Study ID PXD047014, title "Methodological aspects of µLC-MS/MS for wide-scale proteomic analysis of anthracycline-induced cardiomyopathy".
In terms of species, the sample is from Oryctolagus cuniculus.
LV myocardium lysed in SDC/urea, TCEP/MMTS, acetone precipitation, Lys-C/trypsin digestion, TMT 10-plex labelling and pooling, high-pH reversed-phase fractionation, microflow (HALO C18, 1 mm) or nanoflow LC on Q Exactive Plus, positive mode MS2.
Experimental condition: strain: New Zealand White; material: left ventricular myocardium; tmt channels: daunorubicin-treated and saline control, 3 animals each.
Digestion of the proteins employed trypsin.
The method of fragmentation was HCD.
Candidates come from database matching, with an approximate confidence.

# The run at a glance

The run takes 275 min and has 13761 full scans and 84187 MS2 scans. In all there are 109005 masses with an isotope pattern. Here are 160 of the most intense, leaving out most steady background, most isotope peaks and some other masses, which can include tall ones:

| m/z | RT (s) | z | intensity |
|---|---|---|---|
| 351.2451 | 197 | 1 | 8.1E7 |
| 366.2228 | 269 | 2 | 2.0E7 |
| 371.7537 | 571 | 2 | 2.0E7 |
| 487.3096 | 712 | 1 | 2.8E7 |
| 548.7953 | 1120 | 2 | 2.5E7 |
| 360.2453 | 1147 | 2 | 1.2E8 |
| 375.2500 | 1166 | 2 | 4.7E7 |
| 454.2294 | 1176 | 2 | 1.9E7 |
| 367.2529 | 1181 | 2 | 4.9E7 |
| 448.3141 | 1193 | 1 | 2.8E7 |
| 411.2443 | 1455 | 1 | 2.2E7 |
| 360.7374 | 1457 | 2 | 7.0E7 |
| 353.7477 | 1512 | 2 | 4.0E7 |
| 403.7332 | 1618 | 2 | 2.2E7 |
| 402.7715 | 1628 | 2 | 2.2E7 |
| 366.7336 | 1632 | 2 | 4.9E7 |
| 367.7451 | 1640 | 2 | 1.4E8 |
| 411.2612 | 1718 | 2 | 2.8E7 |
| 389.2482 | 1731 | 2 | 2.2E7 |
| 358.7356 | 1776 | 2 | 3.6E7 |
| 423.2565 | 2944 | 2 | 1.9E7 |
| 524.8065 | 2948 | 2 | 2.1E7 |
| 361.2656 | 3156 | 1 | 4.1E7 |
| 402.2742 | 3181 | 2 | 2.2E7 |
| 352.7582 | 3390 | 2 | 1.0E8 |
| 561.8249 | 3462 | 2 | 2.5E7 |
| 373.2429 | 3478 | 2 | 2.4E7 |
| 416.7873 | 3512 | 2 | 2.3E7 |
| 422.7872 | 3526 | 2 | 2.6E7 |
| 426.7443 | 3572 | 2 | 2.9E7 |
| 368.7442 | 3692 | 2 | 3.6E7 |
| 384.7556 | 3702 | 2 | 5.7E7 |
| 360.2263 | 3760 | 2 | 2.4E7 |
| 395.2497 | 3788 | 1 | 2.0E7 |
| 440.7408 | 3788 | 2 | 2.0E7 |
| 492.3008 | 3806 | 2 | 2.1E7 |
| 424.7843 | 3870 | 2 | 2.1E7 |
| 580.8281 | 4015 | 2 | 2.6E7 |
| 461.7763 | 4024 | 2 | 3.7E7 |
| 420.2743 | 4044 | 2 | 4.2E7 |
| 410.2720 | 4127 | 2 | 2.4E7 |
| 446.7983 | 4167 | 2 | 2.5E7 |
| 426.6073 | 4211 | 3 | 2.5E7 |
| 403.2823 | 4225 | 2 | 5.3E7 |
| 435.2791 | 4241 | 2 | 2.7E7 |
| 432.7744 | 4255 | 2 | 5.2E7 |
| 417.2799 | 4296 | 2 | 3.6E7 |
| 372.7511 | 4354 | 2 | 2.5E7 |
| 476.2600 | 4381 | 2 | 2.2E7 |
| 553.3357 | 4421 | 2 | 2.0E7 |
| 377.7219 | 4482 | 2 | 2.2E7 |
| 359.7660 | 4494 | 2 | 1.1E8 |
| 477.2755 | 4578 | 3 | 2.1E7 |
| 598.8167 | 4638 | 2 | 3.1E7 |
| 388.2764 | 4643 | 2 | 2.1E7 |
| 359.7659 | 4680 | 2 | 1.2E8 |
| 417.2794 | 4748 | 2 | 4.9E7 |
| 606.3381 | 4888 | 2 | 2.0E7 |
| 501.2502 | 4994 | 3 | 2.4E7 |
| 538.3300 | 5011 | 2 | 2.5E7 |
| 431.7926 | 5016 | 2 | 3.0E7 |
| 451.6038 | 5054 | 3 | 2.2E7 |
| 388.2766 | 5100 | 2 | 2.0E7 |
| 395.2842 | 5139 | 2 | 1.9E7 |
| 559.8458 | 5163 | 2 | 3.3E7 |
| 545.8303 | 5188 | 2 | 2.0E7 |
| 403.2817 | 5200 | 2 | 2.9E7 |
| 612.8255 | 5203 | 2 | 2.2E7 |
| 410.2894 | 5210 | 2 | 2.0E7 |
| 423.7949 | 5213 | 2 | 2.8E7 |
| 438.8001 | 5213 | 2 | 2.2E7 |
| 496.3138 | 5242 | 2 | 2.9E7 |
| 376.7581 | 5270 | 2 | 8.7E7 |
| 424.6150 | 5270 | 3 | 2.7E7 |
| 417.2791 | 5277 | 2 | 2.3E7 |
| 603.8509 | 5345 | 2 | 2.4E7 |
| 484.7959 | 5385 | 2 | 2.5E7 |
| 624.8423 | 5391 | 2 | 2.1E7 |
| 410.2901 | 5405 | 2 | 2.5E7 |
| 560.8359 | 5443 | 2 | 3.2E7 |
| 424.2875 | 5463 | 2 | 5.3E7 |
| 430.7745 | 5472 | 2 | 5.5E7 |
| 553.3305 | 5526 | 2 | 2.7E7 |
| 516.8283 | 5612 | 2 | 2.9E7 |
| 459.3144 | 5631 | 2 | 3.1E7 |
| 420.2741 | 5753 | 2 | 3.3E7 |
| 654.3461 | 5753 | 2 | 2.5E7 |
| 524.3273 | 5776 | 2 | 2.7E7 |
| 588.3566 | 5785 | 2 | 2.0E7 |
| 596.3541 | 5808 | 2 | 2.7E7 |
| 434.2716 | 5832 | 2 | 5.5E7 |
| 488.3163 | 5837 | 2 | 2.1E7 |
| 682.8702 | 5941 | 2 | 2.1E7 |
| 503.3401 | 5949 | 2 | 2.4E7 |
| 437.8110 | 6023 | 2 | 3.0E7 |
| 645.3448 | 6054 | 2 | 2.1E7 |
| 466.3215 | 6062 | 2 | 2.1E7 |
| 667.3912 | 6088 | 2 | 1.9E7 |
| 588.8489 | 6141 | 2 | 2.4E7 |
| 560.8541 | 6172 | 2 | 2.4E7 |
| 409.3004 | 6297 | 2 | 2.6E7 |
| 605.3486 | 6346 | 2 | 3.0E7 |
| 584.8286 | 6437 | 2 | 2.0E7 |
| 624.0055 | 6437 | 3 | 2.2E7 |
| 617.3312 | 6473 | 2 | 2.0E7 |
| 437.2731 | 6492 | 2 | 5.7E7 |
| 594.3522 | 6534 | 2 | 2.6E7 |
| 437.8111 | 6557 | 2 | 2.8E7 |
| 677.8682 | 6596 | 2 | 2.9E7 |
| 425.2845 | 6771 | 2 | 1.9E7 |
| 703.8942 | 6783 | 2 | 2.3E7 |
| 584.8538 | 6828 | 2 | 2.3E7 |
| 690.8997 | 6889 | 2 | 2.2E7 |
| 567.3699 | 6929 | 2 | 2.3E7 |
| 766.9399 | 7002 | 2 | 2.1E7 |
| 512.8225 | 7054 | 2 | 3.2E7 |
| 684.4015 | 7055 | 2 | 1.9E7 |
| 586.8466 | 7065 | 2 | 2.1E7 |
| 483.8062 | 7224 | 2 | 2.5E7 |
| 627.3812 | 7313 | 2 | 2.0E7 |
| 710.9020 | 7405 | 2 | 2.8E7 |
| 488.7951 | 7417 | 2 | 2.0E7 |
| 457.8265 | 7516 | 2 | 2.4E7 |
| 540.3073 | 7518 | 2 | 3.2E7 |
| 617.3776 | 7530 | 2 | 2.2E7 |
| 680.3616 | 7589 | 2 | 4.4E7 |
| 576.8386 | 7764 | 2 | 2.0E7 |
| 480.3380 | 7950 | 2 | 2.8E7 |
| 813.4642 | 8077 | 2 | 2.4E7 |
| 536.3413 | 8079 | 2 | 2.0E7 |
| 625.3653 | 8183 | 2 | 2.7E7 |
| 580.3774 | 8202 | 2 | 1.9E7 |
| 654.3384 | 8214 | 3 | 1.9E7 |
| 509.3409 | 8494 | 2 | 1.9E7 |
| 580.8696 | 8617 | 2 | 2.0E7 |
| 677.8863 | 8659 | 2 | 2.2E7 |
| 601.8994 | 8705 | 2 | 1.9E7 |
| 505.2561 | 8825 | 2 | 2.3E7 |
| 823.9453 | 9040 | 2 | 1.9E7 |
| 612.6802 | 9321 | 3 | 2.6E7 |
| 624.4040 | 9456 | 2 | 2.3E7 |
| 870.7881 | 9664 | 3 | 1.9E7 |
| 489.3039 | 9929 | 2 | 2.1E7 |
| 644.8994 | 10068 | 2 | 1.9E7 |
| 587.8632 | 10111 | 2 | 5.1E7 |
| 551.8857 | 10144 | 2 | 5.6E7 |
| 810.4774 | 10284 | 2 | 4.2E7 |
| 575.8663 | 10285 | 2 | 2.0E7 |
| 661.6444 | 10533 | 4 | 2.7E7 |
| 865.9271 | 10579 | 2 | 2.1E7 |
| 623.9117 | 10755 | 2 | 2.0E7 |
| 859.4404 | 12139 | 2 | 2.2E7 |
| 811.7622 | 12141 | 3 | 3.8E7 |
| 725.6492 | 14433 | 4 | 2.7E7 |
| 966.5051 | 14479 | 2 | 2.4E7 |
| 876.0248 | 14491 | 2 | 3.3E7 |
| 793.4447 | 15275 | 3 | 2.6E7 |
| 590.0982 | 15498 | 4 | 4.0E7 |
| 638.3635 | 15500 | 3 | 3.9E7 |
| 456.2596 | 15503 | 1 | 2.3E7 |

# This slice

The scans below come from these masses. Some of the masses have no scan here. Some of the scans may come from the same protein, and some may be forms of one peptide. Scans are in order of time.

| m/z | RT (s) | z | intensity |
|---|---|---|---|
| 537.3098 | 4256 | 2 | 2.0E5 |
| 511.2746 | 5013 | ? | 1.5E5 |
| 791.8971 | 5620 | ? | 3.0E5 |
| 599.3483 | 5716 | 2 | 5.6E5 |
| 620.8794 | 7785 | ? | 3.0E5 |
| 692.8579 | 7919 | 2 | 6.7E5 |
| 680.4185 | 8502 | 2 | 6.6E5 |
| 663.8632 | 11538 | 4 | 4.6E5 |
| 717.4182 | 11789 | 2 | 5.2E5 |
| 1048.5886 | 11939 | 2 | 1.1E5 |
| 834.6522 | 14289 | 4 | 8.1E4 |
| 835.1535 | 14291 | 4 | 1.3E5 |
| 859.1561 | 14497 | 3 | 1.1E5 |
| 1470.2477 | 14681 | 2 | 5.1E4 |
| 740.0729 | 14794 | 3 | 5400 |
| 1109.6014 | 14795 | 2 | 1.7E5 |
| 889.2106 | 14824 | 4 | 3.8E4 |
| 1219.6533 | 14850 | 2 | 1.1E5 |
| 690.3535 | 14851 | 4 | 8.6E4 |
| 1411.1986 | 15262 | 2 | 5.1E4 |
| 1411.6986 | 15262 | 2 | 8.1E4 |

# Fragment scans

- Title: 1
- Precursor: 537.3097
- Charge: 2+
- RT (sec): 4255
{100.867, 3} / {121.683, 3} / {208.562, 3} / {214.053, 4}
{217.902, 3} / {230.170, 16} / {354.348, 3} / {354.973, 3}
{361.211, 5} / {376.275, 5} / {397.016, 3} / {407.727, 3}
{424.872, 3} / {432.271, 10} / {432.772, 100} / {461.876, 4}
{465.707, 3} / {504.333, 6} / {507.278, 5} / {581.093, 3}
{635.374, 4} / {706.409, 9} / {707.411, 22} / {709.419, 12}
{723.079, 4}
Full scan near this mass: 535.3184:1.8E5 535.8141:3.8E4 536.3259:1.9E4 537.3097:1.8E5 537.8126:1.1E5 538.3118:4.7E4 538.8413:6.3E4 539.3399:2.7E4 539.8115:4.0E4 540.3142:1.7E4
Identified fragments: no ion series assigned
Candidate sequences: unidentified

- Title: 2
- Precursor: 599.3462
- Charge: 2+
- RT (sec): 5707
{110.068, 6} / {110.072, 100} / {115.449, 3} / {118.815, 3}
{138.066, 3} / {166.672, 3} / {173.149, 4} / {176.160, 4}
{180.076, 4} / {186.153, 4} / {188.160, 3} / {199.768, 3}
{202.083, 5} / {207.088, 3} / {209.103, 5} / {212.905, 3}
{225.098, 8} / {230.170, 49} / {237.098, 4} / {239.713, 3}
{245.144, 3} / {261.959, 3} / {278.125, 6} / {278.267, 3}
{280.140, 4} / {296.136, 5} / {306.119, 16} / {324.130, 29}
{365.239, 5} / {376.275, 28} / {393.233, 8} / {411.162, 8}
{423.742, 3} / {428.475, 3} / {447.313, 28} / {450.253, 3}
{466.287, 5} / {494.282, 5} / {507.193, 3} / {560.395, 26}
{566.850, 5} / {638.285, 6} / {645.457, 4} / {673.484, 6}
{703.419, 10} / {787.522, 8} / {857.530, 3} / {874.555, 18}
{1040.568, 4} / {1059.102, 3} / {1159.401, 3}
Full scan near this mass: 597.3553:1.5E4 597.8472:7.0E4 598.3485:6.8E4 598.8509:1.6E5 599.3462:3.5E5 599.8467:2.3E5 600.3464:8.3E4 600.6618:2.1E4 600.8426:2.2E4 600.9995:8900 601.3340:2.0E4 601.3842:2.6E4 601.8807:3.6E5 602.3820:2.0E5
Identified fragments: y1 +K[TMT6plex] 376.28, y2 +A 447.31, y3 +L 560.40, y4 +L 673.48, y5 +N 787.52, y6 +S 874.56, b3 +DAH 324.13, b4 +S 411.16, b6 +NL 638.29, y6-NH3 857.53, b3-H2O 306.12, b5-H2O 507.19, a3 296.14, SN internal 202.08, HS-H2O internal 207.09, AH internal 209.10, HS internal 225.10, imm(H) 110.07, tag ion 230.17
Candidate sequences:
1. DAHSNLLAK[TMT6plex] (confidence 0.99)
Protein: Nipsnap homolog 2 (NIPSNAP2, G1SG31)

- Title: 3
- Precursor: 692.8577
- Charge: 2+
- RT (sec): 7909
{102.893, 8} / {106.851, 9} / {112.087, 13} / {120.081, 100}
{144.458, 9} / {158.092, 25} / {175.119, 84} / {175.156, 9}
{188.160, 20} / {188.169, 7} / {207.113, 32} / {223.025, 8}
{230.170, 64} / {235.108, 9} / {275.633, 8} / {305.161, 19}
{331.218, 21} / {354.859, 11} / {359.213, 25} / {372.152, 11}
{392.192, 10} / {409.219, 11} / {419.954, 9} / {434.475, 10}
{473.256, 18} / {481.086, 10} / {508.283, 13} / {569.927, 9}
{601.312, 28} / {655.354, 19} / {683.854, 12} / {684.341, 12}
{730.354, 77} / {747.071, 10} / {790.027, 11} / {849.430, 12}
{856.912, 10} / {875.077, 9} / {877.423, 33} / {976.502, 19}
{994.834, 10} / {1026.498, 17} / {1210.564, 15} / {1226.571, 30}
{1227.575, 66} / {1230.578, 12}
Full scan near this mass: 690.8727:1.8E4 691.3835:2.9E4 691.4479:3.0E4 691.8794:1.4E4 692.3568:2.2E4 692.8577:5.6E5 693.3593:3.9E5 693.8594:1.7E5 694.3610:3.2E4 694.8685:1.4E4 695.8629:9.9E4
Identified fragments: y1 +R 175.12, y3 +SF 409.22, y4 +V 508.28, y5 +F 655.35, y8 +NQE 1026.50, b1 +[TMT6plex]-E 359.21, b2 +N 473.26, b3 +Q 601.31, b4 +E 730.35, b5 +F 877.42, y1-NH3 158.09, y2-NH3 305.16, y3-NH3 392.19, a1 331.22, a5 849.43, prec-H2O++ 683.85, prec-NH3++ 684.34, SF-CO internal 207.11, SF internal 235.11, NQE internal 372.15, imm(R-NH3) 112.09, imm(F) 120.08, tag ion 230.17
Candidate sequences:
1. [TMT6plex]-ENQEFVSFR (confidence 0.99)
Protein: Nipsnap homolog 2 (NIPSNAP2, G1SG31)

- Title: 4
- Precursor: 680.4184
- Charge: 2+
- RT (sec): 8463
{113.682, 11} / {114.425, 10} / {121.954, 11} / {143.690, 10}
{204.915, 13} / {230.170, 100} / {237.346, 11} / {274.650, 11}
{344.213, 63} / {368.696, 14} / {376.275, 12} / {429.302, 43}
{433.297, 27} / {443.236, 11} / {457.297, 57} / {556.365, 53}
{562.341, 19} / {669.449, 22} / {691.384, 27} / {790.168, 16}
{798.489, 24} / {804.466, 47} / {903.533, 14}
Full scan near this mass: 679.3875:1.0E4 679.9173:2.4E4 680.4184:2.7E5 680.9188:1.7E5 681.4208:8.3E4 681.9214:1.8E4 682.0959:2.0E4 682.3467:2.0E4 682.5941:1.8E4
Identified fragments: y1 +K[TMT6plex] 376.28, y2 +G 433.30, y3 +E 562.34, y4 +E 691.38, y5 +L 804.47, y6 +V 903.53, b1 +[TMT6plex]-N 344.21, b2 +I 457.30, b3 +V 556.37, b4 +L 669.45, b5 +E 798.49, a2 429.30, tag ion 230.17
Candidate sequences:
1. [TMT6plex]-NIVLEEGK[TMT6plex] (confidence 0.99)
Protein: ADF-H domain-containing protein (A0A5F9C8D3)

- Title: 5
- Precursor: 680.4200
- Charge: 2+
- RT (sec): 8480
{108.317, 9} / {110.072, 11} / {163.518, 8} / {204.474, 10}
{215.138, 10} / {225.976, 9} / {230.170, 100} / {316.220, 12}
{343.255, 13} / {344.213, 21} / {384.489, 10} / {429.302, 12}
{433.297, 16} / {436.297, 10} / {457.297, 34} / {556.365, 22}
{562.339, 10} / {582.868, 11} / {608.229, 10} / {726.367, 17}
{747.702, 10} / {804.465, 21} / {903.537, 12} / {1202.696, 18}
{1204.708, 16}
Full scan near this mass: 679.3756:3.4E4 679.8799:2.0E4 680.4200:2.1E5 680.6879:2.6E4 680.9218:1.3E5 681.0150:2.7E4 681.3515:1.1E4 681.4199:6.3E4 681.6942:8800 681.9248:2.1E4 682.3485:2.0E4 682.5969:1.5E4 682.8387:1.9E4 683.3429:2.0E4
The same precursor as scan 4 and at about the same time. Shared peaks include scan 4's b1, b2, b3, y2, y3, y5 and y6.
Identified fragments: y2 +GK[TMT6plex] 433.30, y3 +E 562.34, y5 +LE 804.47, y6 +V 903.54, b1 +[TMT6plex]-N 344.21, b2 +I 457.30, b3 +V 556.37, a1 316.22, a2 429.30, tag ion 230.17
Candidate sequences:
1. [TMT6plex]-NIVLEEGK[TMT6plex] (confidence 0.98)
Protein: ADF-H domain-containing protein (A0A5F9C8D3)

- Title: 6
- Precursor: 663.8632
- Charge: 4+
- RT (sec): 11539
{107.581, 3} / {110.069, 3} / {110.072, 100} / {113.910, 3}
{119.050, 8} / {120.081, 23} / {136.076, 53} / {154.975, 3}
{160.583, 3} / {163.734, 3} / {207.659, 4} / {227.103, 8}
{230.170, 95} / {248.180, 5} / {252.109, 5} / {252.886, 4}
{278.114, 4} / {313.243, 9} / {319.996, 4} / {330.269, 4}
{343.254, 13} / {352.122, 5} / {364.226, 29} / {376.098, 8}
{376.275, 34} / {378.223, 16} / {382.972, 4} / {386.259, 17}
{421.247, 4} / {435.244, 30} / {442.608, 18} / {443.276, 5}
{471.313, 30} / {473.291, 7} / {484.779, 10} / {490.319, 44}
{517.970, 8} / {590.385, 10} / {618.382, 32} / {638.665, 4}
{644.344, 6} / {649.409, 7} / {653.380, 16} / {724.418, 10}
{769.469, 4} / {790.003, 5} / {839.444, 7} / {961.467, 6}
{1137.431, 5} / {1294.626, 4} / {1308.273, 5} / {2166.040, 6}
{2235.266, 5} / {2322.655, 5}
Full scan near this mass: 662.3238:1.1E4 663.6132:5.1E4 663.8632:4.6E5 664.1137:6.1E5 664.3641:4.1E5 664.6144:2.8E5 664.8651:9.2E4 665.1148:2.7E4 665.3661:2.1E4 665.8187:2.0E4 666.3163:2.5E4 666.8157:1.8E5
Identified fragments: y1 +K[TMT6plex] 376.28, y2 +N 490.32, y3 +Y 653.38, y4 +A 724.42, y5 +D 839.44, b1 +[TMT6plex]-L 343.25, b2 +Q 471.31, b3 +F 618.38, b4++ +H 378.22, b5++ +N 435.24, b6++ +V 484.78, b7+++ +K[TMT6plex] 442.61, b9+++ +PE 517.97, y2-NH3 473.29, a3 590.39, PE internal 227.10, HN internal 252.11, YN internal 278.11, PEC[Methylthio] internal 376.10, imm(H) 110.07, imm(F) 120.08, imm(Y) 136.08, tag ion 230.17
Candidate sequences:
1. [TMT6plex]-LQFHNVK[TMT6plex]PEC[Methylthio]LDAYNK[TMT6plex] (confidence 0.99)
Protein: Nipsnap homolog 2 (NIPSNAP2, G1SG31)

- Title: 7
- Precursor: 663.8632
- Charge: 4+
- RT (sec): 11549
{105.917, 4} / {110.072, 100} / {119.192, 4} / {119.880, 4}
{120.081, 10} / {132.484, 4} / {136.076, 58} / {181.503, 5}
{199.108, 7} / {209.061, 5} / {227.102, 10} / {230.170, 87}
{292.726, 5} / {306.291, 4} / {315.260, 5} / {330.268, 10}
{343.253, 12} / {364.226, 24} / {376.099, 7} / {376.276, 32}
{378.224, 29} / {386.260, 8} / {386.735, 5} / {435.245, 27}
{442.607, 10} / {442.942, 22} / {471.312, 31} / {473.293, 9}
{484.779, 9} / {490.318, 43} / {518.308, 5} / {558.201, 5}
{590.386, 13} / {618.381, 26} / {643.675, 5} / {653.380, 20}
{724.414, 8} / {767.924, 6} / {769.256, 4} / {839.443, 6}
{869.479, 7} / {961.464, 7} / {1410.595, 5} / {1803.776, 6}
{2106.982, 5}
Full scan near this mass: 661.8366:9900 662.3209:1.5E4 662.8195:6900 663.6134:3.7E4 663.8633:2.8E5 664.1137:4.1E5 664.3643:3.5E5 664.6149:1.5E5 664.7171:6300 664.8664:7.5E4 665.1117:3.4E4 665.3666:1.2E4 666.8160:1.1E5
The same precursor as scan 6 and at about the same time. Recurring here: that scan's b5++, b6++, b7+++, y1, y2, y3, y4 and y5.
Identified fragments: y1 +K[TMT6plex] 376.28, y2 +N 490.32, y3 +Y 653.38, y4 +A 724.41, y5 +D 839.44, b1 +[TMT6plex]-L 343.25, b2 +Q 471.31, b3 +F 618.38, b4++ +H 378.22, b5 +N 869.48, b5++ 435.25, b6++ +V 484.78, b7+++ +K[TMT6plex] 442.61, b12+++ 643.68, y2-NH3 473.29, a1 315.26, a3 590.39, PE-CO internal 199.11, PE internal 227.10, PEC[Methylthio] internal 376.10, imm(H) 110.07, imm(F) 120.08, imm(Y) 136.08, tag ion 230.17
Candidate sequences:
1. [TMT6plex]-LQFHNVK[TMT6plex]PEC[Methylthio]LDAYNK[TMT6plex] (confidence 0.99)
Protein: Nipsnap homolog 2 (NIPSNAP2, G1SG31)

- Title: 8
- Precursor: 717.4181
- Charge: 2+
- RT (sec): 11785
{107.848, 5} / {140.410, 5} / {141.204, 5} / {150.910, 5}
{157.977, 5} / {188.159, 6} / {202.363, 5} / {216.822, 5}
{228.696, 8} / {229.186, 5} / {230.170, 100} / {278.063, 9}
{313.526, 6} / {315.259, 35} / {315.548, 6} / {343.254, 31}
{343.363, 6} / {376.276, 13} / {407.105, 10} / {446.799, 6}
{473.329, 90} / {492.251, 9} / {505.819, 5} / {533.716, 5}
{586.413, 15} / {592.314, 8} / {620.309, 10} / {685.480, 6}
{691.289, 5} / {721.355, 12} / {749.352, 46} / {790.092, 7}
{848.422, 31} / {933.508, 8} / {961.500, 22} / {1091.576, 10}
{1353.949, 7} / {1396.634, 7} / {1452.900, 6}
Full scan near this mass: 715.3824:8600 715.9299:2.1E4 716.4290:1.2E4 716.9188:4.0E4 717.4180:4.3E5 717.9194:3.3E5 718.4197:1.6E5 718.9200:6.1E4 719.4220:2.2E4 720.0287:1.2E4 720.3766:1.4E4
Identified fragments: y1 +K[TMT6plex] 376.28, y2 +P 473.33, y3 +L 586.41, y4 +V 685.48, y7 +C[Methylthio]QE 1091.58, b1 +[TMT6plex]-I 343.25, b2 +C[Methylthio] 492.25, b3 +Q 620.31, b4 +E 749.35, b5 +V 848.42, b6 +L 961.50, a1 315.26, a3 592.31, a4 721.36, a6 933.51, C[Methylthio]Q internal 278.06, C[Methylthio]QE internal 407.11, tag ion 230.17
Candidate sequences:
1. [TMT6plex]-IC[Methylthio]QEVLPK[TMT6plex] (confidence 0.99)
Protein: Nipsnap homolog 2 (NIPSNAP2, G1SG31)

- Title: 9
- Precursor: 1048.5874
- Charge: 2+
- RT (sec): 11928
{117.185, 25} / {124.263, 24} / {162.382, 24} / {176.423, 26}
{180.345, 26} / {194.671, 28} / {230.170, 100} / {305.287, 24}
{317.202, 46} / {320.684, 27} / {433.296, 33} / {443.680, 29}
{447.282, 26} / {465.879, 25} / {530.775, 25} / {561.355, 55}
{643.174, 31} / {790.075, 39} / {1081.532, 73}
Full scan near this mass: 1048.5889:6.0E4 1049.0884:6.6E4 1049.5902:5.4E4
Identified fragments: y2 +GK[TMT6plex] 433.30, y3 +Q 561.36, b1 +[TMT6plex]-S 317.20, b8 1081.53, tag ion 230.17
Candidate sequences:
1. [TMT6plex]-SYTGSQLDILIDQGK[TMT6plex] (confidence 0.90)
Protein: S-formylglutathione hydrolase (ESD, A0A5F9CIR3)

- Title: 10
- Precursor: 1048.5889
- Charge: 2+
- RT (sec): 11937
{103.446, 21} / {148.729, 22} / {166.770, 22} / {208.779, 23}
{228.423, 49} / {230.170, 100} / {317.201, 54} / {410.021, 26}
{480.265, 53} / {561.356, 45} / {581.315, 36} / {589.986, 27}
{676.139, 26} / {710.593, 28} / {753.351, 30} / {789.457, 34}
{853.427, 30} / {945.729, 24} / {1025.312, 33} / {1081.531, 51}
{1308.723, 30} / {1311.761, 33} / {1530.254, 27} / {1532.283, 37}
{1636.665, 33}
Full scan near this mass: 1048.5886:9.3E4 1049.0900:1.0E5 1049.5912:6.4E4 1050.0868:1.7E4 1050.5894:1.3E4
Same precursor as scan 9 and at about the same time. Recurring here: scan 9's b1, b8 and y3.
Identified fragments: y3 +QGK[TMT6plex] 561.36, y5 +ID 789.46, b1 +[TMT6plex]-S 317.20, b2 +Y 480.27, b3 +T 581.32, b6 +GSQ 853.43, b8 +LD 1081.53, tag ion 230.17
Candidate sequences:
1. [TMT6plex]-SYTGSQLDILIDQGK[TMT6plex] (confidence 0.99)
Protein: S-formylglutathione hydrolase (ESD, A0A5F9CIR3)

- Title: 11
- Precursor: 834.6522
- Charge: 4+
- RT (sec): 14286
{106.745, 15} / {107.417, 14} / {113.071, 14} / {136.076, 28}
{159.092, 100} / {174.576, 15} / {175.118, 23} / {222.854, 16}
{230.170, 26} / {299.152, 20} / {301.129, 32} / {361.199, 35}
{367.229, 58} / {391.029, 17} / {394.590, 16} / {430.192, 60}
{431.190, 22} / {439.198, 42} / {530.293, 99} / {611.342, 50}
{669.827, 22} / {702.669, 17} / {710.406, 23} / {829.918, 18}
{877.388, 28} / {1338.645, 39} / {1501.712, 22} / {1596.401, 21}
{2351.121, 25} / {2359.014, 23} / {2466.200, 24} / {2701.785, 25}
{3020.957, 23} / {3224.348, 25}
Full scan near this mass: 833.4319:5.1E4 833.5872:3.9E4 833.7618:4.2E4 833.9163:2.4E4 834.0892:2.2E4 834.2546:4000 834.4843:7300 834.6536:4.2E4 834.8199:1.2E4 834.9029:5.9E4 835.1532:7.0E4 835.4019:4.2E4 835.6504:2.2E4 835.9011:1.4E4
Identified fragments: y1 +R 175.12, y2 +W 361.20, y4 +HL 611.34, y5 +V 710.41, y11 1338.65, y11++ 669.83, y12 +Y 1501.71, b1 +[TMT6plex]-H 367.23, b2 +Y 530.29, b5 +PC[Methylthio]T 877.39, b5++ 439.20, b5-H2O++ 430.19, WN internal 301.13, imm(Y) 136.08, imm(W) 159.09, tag ion 230.17
Candidate sequences:
1. [TMT6plex]-HYPC[Methylthio]TLVGTWNTWYGEQDQAVHLWR (confidence 0.90)
Protein: Nipsnap homolog 2 (NIPSNAP2, G1SG31)

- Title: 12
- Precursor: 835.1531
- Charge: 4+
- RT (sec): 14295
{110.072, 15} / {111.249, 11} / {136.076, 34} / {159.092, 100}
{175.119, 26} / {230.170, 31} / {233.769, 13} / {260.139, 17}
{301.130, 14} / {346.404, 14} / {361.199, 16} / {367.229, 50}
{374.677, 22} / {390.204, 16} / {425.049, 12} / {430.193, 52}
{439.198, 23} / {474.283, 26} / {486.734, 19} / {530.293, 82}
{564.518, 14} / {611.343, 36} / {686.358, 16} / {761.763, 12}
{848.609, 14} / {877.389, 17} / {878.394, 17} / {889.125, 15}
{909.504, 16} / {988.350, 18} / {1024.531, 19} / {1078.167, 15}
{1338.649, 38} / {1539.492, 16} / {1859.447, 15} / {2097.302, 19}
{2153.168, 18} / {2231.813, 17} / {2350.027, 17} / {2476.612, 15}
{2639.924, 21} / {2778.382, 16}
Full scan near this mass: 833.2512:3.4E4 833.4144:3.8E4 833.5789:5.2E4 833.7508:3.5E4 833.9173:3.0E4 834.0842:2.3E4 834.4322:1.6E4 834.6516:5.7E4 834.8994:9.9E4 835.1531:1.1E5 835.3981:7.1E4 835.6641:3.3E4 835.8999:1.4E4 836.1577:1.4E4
Identified fragments: y1 +R 175.12, y2 +W 361.20, y3 +L 474.28, y4 +H 611.34, y7 +QAV 909.50, y8 +D 1024.53, y11 +GEQ 1338.65, b1 +[TMT6plex]-H 367.23, b2 +Y 530.29, b5 +PC[Methylthio]T 877.39, b5++ 439.20, b5-H2O++ 430.19, b6-H2O++ 486.73, WN internal 301.13, imm(H) 110.07, imm(Y) 136.08, imm(W) 159.09, tag ion 230.17, b5 M+1 878.39
Candidate sequences:
1. [TMT6plex]-HYPC[Methylthio]TLVGTWNTWYGEQDQAVHLWR picked at isotope +2 (confidence 0.90)
Protein: Nipsnap homolog 2 (NIPSNAP2, G1SG31)

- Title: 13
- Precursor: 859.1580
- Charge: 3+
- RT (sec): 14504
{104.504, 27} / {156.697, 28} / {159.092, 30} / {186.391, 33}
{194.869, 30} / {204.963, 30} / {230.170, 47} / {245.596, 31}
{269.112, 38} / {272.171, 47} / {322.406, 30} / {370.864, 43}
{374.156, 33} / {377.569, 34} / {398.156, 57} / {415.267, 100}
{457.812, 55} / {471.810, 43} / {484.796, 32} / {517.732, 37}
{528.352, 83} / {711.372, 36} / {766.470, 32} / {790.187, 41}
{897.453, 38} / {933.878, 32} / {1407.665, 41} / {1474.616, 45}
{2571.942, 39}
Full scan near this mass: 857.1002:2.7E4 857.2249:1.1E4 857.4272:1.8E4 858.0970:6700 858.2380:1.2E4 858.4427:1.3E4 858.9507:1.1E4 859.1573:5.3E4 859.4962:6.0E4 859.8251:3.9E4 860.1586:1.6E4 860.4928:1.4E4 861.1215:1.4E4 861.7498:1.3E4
Identified fragments: y2 +PR 272.17, y6 711.37, y7 +W 897.45, y11 1407.67, b3++ +[TMT6plex]-K[TMT6plex]NQ 415.27, b4++ +L 471.81, b5++ +L 528.35, b9++ 766.47, imm(W) 159.09, tag ion 230.17
Candidate sequences:
1. [TMT6plex]-K[TMT6plex]NQLLLEFSFWNEPVPR (confidence 0.99)
Protein: Nipsnap homolog 2 (NIPSNAP2, G1SG31)

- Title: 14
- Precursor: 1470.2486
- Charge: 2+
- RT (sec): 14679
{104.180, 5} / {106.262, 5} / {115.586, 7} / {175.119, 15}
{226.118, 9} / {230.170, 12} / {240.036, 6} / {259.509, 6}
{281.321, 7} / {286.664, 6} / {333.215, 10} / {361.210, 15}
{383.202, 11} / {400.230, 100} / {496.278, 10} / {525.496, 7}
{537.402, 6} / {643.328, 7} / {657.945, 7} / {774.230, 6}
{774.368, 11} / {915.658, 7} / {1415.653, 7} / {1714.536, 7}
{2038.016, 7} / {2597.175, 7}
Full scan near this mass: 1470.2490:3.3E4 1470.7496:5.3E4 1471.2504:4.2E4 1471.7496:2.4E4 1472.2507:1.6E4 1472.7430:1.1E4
Identified fragments: y1 +R 175.12, y3 +PQ 400.23, b1 +[TMT6plex]-M 361.21, b4 +YSY 774.37, y3-NH3 383.20, a1 333.22, a2 496.28, PQ internal 226.12, tag ion 230.17
Candidate sequences:
1. [TMT6plex]-MYSYVTEELPQLVNANFPVDPQR (confidence 0.60)
Protein: S-formylglutathione hydrolase (ESD, A0A5F9CIR3), if the peptide is right

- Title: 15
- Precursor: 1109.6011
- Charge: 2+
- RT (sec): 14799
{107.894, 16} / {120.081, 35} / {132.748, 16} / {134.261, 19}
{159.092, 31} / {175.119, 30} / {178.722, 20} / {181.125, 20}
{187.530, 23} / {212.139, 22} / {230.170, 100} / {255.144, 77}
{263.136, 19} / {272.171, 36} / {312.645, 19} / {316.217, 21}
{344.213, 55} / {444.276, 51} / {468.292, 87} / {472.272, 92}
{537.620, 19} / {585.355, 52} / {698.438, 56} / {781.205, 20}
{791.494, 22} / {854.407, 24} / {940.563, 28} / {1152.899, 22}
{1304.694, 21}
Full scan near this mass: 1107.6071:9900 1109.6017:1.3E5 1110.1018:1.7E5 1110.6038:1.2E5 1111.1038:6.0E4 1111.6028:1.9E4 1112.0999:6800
Identified fragments: y1 +R 175.12, y2 +P 272.17, y4 +PV 468.29, b1 +[TMT6plex]-N 344.21, b2 +Q 472.27, b3 +L 585.36, b4 +L 698.44, b6 +LE 940.56, y2-NH3 255.14, a1 316.22, a2 444.28, imm(F) 120.08, imm(W) 159.09, tag ion 230.17
Candidate sequences:
1. [TMT6plex]-NQLLLEFSFWNEPVPR (confidence 0.99)
Protein: Nipsnap homolog 2 (NIPSNAP2, G1SG31)

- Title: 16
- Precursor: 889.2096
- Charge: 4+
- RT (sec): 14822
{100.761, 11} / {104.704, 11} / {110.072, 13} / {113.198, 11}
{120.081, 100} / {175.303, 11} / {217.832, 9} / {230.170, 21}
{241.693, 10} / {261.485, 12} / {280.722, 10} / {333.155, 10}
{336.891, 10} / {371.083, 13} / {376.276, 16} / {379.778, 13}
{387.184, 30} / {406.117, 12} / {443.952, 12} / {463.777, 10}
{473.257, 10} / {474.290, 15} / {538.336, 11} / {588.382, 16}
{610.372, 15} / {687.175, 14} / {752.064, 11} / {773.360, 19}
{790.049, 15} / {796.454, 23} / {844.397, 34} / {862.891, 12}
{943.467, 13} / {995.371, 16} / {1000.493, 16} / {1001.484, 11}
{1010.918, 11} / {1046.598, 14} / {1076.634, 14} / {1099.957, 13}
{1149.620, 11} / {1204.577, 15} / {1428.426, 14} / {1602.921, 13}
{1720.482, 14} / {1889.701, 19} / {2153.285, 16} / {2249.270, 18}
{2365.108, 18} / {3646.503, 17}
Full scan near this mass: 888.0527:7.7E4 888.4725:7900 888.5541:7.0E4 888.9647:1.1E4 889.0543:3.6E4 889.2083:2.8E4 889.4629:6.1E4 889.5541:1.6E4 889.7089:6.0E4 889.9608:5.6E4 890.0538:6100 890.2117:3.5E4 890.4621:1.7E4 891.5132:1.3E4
Identified fragments: y1 +K[TMT6plex] 376.28, y3 +AY 610.37, y4 +W 796.45, y6 +HL 1046.60, b2 +[TMT6plex]-QD 473.26, b5 +GNE 773.36, b6 +A 844.40, b7 +V 943.47, b8 +G 1000.49, b10 +GF 1204.58, imm(H) 110.07, imm(F) 120.08, tag ion 230.17
Candidate sequences:
1. [TMT6plex]-QDGNEAVGGFFSQIGQLYMVHHLWAYK[TMT6plex] (confidence 0.90)
Protein: Nipsnap homolog 2 (NIPSNAP2, G1SG31)

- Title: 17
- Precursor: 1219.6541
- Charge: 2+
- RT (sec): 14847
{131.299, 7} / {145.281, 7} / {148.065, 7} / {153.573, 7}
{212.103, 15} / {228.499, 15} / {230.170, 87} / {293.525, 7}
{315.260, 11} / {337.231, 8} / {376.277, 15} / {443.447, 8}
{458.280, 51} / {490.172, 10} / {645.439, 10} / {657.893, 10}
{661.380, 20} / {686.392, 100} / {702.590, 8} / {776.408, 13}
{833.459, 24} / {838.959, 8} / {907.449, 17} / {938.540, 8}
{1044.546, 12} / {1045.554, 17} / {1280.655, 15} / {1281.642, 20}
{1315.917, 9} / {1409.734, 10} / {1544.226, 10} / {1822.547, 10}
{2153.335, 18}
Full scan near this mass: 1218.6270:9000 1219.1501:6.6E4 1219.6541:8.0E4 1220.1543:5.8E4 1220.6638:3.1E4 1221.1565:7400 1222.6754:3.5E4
Identified fragments: y1 +K[TMT6plex] 376.28, y4 +GNN 661.38, y5 +D 776.41, y6 +M 907.45, y9 +PYL 1280.66, b2 +[TMT6plex]-LD 458.28, b4 +LD 686.39, b5 +F 833.46, b7 +PN 1044.55, a1 315.26, PN internal 212.10, tag ion 230.17, b7 M+1 1045.55
Candidate sequences:
1. [TMT6plex]-LDLDFPNLPYLMDGNNK[TMT6plex] picked at isotope +1 (confidence 0.98)
Protein: Glutathione S-transferase (GSTM3, G1SXQ0)

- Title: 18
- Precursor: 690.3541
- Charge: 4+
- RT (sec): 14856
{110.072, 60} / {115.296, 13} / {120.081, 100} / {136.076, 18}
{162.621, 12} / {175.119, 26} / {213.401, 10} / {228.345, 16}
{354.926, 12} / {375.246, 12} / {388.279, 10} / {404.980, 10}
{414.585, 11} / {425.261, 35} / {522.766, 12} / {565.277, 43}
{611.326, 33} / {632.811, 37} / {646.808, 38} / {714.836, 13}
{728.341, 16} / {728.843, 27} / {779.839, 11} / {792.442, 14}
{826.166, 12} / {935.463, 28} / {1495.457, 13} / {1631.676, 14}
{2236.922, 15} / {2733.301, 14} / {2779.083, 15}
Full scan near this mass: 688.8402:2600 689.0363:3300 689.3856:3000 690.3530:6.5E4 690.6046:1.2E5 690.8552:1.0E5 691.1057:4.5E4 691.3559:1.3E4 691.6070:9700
Identified fragments: y1 +R 175.12, y3 +HI 425.26, y5 +AD 611.33, b6 935.46, b8++ +HG 565.28, b9++ +Y 646.81, b10++ +Y 728.34, imm(H) 110.07, imm(F) 120.08, imm(Y) 136.08, b10++ M+1 728.84
Candidate sequences:
1. [TMT6plex]-LQEGYDHGYYFIATFIADHIR (confidence 0.90)
Protein: S-formylglutathione hydrolase (ESD, A0A5F9CIR3)

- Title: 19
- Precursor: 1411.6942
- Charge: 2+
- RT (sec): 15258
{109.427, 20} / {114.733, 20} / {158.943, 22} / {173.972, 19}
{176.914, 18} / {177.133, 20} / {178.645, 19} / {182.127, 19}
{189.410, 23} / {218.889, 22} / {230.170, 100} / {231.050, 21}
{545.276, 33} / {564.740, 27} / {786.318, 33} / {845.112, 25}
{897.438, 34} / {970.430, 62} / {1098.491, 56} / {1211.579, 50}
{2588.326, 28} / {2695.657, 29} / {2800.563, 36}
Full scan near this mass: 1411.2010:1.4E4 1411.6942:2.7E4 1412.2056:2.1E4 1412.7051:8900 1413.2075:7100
Identified fragments: y6 897.44, b3 +[TMT6plex]-ADE 545.28, b6 +FYD 970.43, b7 +Q 1098.49, b8 +L 1211.58, tag ion 230.17
Candidate sequences:
1. [TMT6plex]-ADEFYDQLLPENFIAAC[Methylthio]TEK[TMT6plex] picked at isotope +1 (confidence 0.45)
2. [TMT6plex]-ADEFYDQLLPEN[Deamidated]FIAAC[Methylthio]TEK[TMT6plex] (confidence 0.40)
Protein: S-formylglutathione hydrolase (ESD, A0A5F9CIR3)

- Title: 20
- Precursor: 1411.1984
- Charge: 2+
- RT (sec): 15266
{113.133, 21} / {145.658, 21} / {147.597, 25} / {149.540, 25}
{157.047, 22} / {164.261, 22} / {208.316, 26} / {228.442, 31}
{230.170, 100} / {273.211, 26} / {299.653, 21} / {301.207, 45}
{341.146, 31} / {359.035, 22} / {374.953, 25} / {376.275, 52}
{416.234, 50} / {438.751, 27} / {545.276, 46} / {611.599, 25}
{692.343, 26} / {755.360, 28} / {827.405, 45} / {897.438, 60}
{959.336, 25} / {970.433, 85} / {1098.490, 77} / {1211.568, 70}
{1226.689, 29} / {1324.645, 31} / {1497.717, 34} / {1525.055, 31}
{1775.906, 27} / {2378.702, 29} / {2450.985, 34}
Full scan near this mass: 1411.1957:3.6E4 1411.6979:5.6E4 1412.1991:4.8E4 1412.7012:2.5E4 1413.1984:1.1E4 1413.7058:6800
Identified fragments: y1 +K[TMT6plex] 376.28, y4 +C[Methylthio]TE 755.36, y6 +AA 897.44, y11 1497.72, b1 +[TMT6plex]-A 301.21, b2 +D 416.23, b3 +E 545.28, b4 +F 692.34, b6 +YD 970.43, b7 +Q 1098.49, b8 +L 1211.57, b9 +L 1324.65, a1 273.21, PEN internal 341.15, tag ion 230.17
Candidate sequences:
1. [TMT6plex]-ADEFYDQLLPENFIAAC[Methylthio]TEK[TMT6plex] (confidence 0.99)
Protein: S-formylglutathione hydrolase (ESD, A0A5F9CIR3)

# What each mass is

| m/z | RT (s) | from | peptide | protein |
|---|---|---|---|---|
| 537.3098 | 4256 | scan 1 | unknown | - |
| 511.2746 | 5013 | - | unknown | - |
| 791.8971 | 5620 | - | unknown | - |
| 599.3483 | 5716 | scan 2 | DAHSNLLAK[TMT6plex] | NIPSNAP2 |
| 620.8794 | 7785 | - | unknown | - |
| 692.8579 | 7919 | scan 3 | [TMT6plex]-ENQEFVSFR | NIPSNAP2 |
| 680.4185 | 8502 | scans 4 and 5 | [TMT6plex]-NIVLEEGK[TMT6plex] | ADF-H domain-containing protein (A0A5F9C8D3) |
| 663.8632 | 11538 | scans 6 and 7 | [TMT6plex]-LQFHNVK[TMT6plex]PEC[Methylthio]LDAYNK[TMT6plex] | NIPSNAP2 |
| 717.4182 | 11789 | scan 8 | [TMT6plex]-IC[Methylthio]QEVLPK[TMT6plex] | NIPSNAP2 |
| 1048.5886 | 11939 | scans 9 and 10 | [TMT6plex]-SYTGSQLDILIDQGK[TMT6plex] | ESD |
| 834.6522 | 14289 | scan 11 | [TMT6plex]-HYPC[Methylthio]TLVGTWNTWYGEQDQAVHLWR | NIPSNAP2 |
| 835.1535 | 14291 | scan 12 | [TMT6plex]-HYPC[Methylthio]TLVGTWNTWYGEQDQAVHLWR picked at isotope +2 | NIPSNAP2 |
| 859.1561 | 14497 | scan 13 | [TMT6plex]-K[TMT6plex]NQLLLEFSFWNEPVPR | NIPSNAP2 |
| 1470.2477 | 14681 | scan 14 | [TMT6plex]-MYSYVTEELPQLVNANFPVDPQR (uncertain) | ESD, if the peptide is right |
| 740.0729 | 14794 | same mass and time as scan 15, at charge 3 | [TMT6plex]-NQLLLEFSFWNEPVPR | NIPSNAP2 |
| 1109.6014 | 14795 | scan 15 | [TMT6plex]-NQLLLEFSFWNEPVPR | NIPSNAP2 |
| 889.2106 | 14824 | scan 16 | [TMT6plex]-QDGNEAVGGFFSQIGQLYMVHHLWAYK[TMT6plex] | NIPSNAP2 |
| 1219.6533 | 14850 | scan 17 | [TMT6plex]-LDLDFPNLPYLMDGNNK[TMT6plex] picked at isotope +1 | GSTM3 |
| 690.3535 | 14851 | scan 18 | [TMT6plex]-LQEGYDHGYYFIATFIADHIR | ESD |
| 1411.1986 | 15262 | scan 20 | [TMT6plex]-ADEFYDQLLPENFIAAC[Methylthio]TEK[TMT6plex] | ESD |
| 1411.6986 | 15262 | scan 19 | [TMT6plex]-ADEFYDQLLPENFIAAC[Methylthio]TEK[TMT6plex] picked at isotope +1 (uncertain) | ESD |

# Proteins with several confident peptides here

- Scans 2, 3, 6, 7, 8, 11, 12, 13, 15 and 16: 8 peptides of Nipsnap homolog 2 (NIPSNAP2, G1SG31). These scans cover residues 49-57, 66-89, 95-119, 136-144, 155-171 and 204-230 of its 276 residues.
- Scans 9, 10, 18, 19 and 20: 3 peptides of S-formylglutathione hydrolase (ESD, A0A5F9CIR3). These scans cover residues 276-310 and 318-338 of its 346 residues. Scan 14 may belong here too.